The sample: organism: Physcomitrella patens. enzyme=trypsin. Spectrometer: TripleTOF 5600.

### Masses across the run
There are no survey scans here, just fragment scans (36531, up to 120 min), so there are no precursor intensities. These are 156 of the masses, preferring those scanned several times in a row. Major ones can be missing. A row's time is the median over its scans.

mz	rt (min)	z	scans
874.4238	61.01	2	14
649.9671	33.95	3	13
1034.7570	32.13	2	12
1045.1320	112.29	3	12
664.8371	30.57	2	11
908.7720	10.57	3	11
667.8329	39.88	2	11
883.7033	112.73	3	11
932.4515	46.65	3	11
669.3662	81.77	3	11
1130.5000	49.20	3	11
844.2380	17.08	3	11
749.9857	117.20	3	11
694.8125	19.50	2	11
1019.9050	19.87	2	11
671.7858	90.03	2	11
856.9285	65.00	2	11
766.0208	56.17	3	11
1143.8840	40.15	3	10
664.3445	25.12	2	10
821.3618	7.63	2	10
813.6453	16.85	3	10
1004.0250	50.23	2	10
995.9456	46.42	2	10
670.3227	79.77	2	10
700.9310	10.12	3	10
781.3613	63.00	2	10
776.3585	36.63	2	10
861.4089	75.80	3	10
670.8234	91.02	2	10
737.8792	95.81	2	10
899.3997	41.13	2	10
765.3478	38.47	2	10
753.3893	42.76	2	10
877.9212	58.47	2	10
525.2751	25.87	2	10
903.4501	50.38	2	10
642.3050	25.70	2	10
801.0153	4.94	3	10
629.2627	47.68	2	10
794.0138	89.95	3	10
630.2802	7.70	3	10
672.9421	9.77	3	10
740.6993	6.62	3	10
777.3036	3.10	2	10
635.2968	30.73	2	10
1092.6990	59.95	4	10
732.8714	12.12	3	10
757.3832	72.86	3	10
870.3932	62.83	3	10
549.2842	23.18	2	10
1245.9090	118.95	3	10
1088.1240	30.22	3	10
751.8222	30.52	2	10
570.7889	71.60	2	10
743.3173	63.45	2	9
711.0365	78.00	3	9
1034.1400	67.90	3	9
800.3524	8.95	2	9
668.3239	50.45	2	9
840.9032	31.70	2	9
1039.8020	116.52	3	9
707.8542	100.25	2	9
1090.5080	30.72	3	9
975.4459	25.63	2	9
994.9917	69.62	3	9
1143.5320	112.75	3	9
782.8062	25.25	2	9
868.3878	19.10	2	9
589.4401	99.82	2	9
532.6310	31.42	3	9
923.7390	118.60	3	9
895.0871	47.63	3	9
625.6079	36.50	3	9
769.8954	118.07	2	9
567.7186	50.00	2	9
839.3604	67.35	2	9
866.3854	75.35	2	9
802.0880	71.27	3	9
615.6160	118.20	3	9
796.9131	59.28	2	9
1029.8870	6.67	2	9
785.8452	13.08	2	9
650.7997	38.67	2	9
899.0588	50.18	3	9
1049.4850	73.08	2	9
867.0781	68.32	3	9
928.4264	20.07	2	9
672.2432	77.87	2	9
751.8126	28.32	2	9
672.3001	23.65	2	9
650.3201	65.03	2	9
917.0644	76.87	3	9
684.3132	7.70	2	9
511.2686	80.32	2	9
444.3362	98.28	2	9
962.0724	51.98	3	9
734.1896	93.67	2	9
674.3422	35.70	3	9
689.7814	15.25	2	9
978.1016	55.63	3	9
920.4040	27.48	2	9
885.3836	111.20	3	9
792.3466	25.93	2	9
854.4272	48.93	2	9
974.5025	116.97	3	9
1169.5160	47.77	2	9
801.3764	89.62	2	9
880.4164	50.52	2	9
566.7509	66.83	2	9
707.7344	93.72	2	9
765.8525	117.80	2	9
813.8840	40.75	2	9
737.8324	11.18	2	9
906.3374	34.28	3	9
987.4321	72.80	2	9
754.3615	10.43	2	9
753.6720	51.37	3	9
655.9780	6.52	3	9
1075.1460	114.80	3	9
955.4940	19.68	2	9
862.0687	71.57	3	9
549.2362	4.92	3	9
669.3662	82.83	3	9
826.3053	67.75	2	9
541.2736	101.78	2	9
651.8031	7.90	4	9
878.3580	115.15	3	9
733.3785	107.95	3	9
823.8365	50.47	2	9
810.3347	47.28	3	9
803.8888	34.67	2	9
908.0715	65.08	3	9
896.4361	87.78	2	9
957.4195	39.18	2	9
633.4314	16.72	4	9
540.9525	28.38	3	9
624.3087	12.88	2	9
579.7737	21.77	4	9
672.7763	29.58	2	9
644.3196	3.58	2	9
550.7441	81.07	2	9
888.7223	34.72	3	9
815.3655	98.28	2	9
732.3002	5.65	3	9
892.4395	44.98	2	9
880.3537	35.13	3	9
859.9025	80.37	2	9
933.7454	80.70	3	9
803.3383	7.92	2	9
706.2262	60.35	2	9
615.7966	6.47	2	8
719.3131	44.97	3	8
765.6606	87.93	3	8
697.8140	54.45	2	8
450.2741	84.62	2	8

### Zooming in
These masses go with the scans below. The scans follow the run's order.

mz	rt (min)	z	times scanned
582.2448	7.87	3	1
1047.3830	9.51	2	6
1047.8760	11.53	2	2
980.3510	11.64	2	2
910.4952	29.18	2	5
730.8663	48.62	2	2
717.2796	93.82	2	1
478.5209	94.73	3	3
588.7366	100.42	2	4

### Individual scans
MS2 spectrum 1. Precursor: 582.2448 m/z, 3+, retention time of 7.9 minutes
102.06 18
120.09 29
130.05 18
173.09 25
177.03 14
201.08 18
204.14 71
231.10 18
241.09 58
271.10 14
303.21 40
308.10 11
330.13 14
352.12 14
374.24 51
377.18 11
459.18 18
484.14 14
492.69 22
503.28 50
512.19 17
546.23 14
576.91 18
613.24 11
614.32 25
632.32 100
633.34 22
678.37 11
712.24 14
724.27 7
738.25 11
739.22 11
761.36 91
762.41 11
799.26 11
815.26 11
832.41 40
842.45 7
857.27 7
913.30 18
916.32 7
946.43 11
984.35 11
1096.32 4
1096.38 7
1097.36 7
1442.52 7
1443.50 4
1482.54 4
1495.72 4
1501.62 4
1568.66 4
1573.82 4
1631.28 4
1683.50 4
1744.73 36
Candidate: VC(gsh)GFSNAEEEAVGK
Estimated confidence: good, 85%
Peak annotations:
204.14 y2
303.21 y3
374.24 y4
503.28 y5
632.32 y6
761.36 y7
832.41 y8
946.43 y9
712.24 b4
799.26 b5
984.35 b7
1442.52 b11
614.32 y6-H2O
1096.38 b8-NH3
330.13 internal AEE

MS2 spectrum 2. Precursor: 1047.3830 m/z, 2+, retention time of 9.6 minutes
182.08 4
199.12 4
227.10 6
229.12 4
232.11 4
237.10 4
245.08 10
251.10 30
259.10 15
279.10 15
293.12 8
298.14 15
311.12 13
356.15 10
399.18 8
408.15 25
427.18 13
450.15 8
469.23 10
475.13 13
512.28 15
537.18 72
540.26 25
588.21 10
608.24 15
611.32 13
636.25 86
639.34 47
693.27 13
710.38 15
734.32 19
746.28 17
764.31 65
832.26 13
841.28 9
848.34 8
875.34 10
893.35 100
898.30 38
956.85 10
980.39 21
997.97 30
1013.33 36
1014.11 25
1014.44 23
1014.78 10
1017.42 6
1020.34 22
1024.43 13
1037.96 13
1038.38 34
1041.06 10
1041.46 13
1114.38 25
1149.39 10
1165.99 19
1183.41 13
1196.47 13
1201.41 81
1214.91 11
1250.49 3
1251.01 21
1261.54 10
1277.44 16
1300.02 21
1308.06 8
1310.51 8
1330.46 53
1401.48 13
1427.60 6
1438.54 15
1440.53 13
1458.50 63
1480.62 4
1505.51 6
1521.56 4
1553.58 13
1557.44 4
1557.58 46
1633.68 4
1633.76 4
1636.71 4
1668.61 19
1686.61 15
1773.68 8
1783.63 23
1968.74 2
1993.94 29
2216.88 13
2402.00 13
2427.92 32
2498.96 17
Candidate: DYEEVGAESTDGGQDDDEY
Estimated confidence: firm, 99%
Peak annotations:
182.08 y1
311.12 y2
841.28 y7
898.30 y8
1013.33 y9
1114.38 y10
1201.41 y11
1330.46 y12
1401.48 y13
1458.50 y14
1557.58 y15
1686.61 y16
279.10 b2
537.18 b4
636.25 b5
693.27 b6
764.31 b7
893.35 b8
980.39 b9
1196.47 b11
1310.51 b13
1438.54 b14
1553.58 b15
1668.61 b16
1783.63 b17
1183.41 y11-H2O
1440.53 y14-H2O
875.34 b8-H2O
251.10 a2
1038.38 precursor-H2O^2
229.12 internal EV
245.08 internal DE

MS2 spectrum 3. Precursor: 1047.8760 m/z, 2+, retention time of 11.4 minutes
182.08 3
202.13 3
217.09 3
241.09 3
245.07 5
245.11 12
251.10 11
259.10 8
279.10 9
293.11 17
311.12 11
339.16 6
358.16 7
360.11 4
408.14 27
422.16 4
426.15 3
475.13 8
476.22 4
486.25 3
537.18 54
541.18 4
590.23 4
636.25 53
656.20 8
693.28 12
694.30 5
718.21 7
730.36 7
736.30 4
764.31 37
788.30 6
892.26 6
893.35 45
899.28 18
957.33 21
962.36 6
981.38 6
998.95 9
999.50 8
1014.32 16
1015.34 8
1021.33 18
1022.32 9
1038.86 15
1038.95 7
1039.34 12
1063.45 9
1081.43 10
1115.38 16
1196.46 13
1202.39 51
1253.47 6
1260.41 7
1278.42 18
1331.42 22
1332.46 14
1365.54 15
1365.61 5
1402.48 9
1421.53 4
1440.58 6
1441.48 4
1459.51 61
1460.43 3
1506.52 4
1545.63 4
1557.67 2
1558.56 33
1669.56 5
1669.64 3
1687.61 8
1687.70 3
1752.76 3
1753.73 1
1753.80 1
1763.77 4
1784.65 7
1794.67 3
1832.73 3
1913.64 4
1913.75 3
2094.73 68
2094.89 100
Relative to scan 2, the neutral mass is about 0.99 Da heavier. The peaks in common include that scan's b2, b4, b5, b6, b7, b8, b11 and y1. Moved by the same mass: that scan's b17 to 1784.65, y8 to 899.28, y9 to 1014.32, y10 to 1115.38, y11 to 1202.39.
Candidate: DYEEVGAESTDGGQ(deam)DDDEY
Estimated confidence: firm, 98%
Peak annotations:
182.08 y1
426.15 y3
541.18 y4
656.20 y5
899.28 y8
1014.32 y9
1115.38 y10
1202.39 y11
1331.42 y12
1402.48 y13
1459.51 y14
1558.56 y15
1687.61 y16
279.10 b2
408.14 b3
537.18 b4
636.25 b5
693.28 b6
764.31 b7
893.35 b8
1081.43 b10
1196.46 b11
1253.47 b12
1784.65 b17
1913.64 b18
293.11 y2-H2O
1441.48 y14-H2O
962.36 b9-H2O
1421.53 b14-H2O
251.10 a2
1038.86 precursor-H2O^2
2094.73 precursor
358.16 internal EEV
475.13 internal Q(deam)DDD

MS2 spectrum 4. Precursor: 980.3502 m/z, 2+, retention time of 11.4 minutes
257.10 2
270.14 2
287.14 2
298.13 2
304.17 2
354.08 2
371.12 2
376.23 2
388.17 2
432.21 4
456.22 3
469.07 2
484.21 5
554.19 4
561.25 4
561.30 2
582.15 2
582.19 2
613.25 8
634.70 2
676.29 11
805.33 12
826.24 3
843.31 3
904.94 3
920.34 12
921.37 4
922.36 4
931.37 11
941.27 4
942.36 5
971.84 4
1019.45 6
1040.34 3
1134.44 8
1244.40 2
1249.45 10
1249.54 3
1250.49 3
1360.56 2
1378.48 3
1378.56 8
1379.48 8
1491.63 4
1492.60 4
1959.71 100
Candidate: ADS(ph)DLEDDVDEDEQER
Estimated confidence: firm, 99%
Peak annotations:
304.17 y2
432.21 y3
561.25 y4
676.29 y5
805.33 y6
920.34 y7
1134.44 y9
1249.45 y10
1491.63 y12
826.24 b7
941.27 b8
1040.34 b9
287.14 y2-NH3
371.12 b4-H3PO4
484.21 b5-H3PO4
613.25 b6-H3PO4
843.31 b8-H3PO4
942.36 b9-H3PO4
931.37 precursor-H3PO4^2
971.84 precursor-NH3^2

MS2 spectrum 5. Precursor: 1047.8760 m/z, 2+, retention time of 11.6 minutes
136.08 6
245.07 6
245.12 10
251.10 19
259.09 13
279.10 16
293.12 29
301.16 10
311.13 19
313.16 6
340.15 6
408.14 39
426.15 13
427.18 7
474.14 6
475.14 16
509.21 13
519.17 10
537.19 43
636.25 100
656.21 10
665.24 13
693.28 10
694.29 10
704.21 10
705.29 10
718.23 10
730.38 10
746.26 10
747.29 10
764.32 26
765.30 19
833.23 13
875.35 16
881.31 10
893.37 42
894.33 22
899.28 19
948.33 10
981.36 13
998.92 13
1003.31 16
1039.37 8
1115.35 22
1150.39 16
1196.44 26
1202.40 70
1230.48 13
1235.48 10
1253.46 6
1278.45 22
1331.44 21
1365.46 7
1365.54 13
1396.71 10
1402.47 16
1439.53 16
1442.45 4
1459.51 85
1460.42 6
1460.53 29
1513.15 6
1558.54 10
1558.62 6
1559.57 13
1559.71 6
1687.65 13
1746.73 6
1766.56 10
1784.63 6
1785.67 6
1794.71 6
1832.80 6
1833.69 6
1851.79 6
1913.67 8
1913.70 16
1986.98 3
The same precursor as scan 3 and at about the same time. Shared peaks include that scan's y3, y5, y8, y11, y12, y13, y14 and y15.
Candidate: DYEEVGAESTDGGQ(deam)DDDEY
Estimated confidence: good, 95%
Peak annotations:
311.13 y2
426.15 y3
656.21 y5
899.28 y8
1115.35 y10
1202.40 y11
1331.44 y12
1402.47 y13
1459.51 y14
1558.54 y15
279.10 b2
408.14 b3
537.19 b4
636.25 b5
693.28 b6
764.32 b7
893.37 b8
1196.44 b11
1253.46 b12
1439.53 b14
1784.63 b17
1913.67 b18
293.12 y2-H2O
1442.45 y14-NH3
519.17 b4-H2O
875.35 b8-H2O
1235.48 b12-H2O
251.10 a2
1039.37 precursor-NH3^2
259.09 internal EE

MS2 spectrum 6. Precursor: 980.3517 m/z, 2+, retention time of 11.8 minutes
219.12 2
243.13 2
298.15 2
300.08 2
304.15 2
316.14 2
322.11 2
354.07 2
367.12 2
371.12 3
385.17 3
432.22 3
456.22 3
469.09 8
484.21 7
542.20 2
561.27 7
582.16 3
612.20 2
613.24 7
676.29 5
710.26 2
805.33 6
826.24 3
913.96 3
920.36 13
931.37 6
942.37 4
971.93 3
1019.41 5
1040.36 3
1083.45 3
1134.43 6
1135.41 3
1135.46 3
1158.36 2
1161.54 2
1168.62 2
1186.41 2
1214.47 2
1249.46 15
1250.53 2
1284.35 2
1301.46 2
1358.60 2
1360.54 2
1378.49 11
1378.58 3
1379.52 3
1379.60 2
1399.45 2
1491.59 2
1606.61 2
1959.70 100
Same precursor as scan 4 and at about the same time. The peaks in common include scan 4's b7, b9, y5, y6, y7, y9 and y10.
Candidate: ADS(ph)DLEDDVDEDEQER
Estimated confidence: firm, 99%
Peak annotations:
432.22 y3
561.27 y4
676.29 y5
805.33 y6
920.36 y7
1134.43 y9
1249.46 y10
1491.59 y12
1606.61 y13
354.07 b3
469.09 b4
826.24 b7
1040.36 b9
1399.45 b12
371.12 b4-H3PO4
484.21 b5-H3PO4
613.24 b6-H3PO4
942.37 b9-H3PO4
1301.46 b12-H3PO4
931.37 precursor-H3PO4^2
1959.70 precursor

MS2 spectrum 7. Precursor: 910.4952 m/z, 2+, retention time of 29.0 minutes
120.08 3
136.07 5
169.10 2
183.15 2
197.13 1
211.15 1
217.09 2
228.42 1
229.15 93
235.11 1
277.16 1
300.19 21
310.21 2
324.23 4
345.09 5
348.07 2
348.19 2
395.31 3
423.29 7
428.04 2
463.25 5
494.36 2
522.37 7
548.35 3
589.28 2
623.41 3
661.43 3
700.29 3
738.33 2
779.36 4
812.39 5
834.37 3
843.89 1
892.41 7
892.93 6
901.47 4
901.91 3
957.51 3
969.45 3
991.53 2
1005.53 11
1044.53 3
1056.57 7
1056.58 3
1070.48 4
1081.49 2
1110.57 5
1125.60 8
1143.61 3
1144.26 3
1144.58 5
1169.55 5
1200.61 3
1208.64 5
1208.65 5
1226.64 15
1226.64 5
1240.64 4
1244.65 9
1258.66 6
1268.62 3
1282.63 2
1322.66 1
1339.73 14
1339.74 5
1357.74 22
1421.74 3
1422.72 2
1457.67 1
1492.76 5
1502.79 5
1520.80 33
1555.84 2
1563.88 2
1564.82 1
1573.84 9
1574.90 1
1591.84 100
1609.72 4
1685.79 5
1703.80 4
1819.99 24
Candidate: VPIIVTGNDFSTLYAPL
Estimated confidence: good, 90%
Competing matches: VPLIVTGNDFSTLYAPL [speculative, 10%]
The I/L forms fit the peaks equally well.
Peak annotations (best match):
229.15 y2
300.19 y3
463.25 y4
197.13 b2
310.21 b3
423.29 b4
522.37 b5
623.41 b6
1056.57 b10
1143.61 b11
1244.65 b12
1357.74 b13
1520.80 b14
1591.84 b15
211.15 y2-H2O
1492.76 y14-H2O
1125.60 b11-H2O
1226.64 b12-H2O
1339.73 b13-H2O
1502.79 b14-H2O
1573.84 b15-H2O
1819.99 precursor
169.10 internal AP
235.11 internal FS
324.23 internal PII
348.19 internal LYA
120.08 F immonium
136.07 Y immonium

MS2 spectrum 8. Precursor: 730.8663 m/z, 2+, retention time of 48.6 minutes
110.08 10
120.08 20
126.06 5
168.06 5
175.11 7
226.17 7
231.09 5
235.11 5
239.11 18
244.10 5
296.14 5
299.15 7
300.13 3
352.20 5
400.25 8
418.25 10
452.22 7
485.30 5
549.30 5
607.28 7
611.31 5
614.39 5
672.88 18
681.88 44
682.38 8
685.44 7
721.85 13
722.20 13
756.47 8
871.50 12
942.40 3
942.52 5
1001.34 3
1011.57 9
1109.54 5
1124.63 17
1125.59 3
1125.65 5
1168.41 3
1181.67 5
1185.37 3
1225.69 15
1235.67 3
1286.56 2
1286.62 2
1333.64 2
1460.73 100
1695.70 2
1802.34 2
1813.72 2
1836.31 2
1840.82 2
Candidate: HTLS(ph)ADAAILNVR
Estimated confidence: firm, 99%
Peak annotations:
614.39 y5
685.44 y6
756.47 y7
871.50 y8
942.52 y9
1109.54 y10
239.11 b2
352.20 b3
1286.62 b12
1011.57 y10-H3PO4
1124.63 y11-H3PO4
1225.69 y12-H3PO4
607.28 b6-H3PO4
942.40 b9-H2O
681.88 precursor-H3PO4^2
721.85 precursor-H2O^2
1460.73 precursor

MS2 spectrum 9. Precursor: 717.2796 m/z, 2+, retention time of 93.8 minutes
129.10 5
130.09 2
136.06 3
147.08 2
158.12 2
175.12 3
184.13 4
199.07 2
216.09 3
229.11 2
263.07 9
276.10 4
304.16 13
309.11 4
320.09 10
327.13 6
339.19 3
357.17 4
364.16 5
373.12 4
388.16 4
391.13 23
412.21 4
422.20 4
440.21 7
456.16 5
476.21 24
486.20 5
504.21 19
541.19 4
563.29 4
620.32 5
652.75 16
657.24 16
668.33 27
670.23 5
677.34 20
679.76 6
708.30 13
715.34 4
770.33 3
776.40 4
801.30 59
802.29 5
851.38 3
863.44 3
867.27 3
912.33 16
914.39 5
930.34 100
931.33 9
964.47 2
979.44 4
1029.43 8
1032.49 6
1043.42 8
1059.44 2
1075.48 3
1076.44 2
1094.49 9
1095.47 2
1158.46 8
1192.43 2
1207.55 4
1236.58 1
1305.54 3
Candidate: AGM(ox)DLPYSC(gsh)R
Estimated confidence: good, 85%
Peak annotations:
175.12 y1
670.23 y3
930.34 y5
1043.42 y6
1158.46 y7
276.10 b3
391.13 b4
504.21 b5
851.38 b8
912.33 y5-H2O
327.13 b4-CH4SO
373.12 b4-H2O
486.20 b5-H2O
476.21 a5
320.09 internal GM(ox)D

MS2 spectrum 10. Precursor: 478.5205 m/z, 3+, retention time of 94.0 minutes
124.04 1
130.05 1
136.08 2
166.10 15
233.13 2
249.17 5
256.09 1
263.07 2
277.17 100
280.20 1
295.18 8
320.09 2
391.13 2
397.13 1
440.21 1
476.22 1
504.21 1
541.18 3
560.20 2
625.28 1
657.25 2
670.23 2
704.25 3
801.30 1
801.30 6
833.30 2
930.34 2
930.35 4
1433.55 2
Candidate: AGM(ox)DLPYSC(gsh)R
Estimated confidence: tentative, 40%
Peak annotations:
670.23 y3
833.30 y4
930.34 y5
391.13 b4
504.21 b5
440.21 b5-CH4SO
476.22 a5
1433.55 precursor
136.08 Y immonium

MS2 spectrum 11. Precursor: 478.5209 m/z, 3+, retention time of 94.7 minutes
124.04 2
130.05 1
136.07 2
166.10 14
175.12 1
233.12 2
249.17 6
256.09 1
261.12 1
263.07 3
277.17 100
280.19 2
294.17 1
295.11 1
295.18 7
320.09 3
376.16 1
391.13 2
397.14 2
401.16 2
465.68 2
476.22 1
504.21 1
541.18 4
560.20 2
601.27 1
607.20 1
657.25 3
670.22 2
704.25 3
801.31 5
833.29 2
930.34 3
Candidate: AGM(ox)DLPYSC(gsh)R
Estimated confidence: tentative, 40%
Peak annotations:
175.12 y1
670.22 y3
833.29 y4
930.34 y5
465.68 y5^2
391.13 b4
504.21 b5
601.27 b6
476.22 a5
136.07 Y immonium

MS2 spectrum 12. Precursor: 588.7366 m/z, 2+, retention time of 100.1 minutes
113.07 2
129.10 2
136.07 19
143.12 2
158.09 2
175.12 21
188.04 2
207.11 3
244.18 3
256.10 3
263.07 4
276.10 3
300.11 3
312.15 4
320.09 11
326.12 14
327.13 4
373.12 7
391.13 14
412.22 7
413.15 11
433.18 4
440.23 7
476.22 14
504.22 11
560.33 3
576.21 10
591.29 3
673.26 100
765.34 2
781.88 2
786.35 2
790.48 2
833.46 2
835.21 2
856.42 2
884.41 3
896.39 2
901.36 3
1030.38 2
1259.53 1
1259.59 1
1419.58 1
Relative to scan 9, this peptide measures about 257.09 Da lighter. Shared peaks include scan 9's b3, b4, b5 and y1. Moved by the same mass: that scan's y3 to 413.15, y5 to 673.26, y6 to 786.35, y7 to 901.36.
Candidate: AGM(ox)DLPYSC(triox)R
Estimated confidence: good, 90%
Peak annotations:
175.12 y1
326.12 y2
413.15 y3
576.21 y4
673.26 y5
786.35 y6
901.36 y7
276.10 b3
391.13 b4
504.22 b5
158.09 y1-NH3
1030.38 y8-H2O
327.13 b4-CH4SO
373.12 b4-H2O
476.22 a5
320.09 internal GM(ox)D
136.07 Y immonium

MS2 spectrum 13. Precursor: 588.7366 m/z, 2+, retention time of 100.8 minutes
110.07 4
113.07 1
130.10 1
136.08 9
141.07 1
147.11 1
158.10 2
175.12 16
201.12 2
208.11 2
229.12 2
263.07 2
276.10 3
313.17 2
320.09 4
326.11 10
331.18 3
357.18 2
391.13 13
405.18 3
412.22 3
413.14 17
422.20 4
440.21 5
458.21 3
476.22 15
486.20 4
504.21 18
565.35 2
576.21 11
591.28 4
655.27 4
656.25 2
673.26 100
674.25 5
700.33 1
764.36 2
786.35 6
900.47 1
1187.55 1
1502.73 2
Same precursor as scan 12. Recurring here: scan 12's b4, b5, y1, y2, y3, y4, y5 and y6.
Candidate: AGM(ox)DLPYSC(triox)R
Estimated confidence: good, 90%
Peak annotations:
175.12 y1
326.11 y2
413.14 y3
576.21 y4
673.26 y5
786.35 y6
276.10 b3
391.13 b4
504.21 b5
440.21 b5-CH4SO
486.20 b5-H2O
700.33 b7-CH4SO
476.22 a5
320.09 internal GM(ox)D
136.08 Y immonium

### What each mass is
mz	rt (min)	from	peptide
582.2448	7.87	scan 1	VC(gsh)GFSNAEEEAVGK
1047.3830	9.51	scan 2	DYEEVGAESTDGGQDDDEY
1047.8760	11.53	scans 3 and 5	DYEEVGAESTDGGQ(deam)DDDEY
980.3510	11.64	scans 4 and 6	ADS(ph)DLEDDVDEDEQER
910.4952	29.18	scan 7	VPIIVTGNDFSTLYAPL
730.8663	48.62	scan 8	HTLS(ph)ADAAILNVR
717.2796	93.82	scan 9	AGM(ox)DLPYSC(gsh)R
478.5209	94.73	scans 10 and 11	AGM(ox)DLPYSC(gsh)R (only a guess)
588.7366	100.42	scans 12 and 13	AGM(ox)DLPYSC(triox)R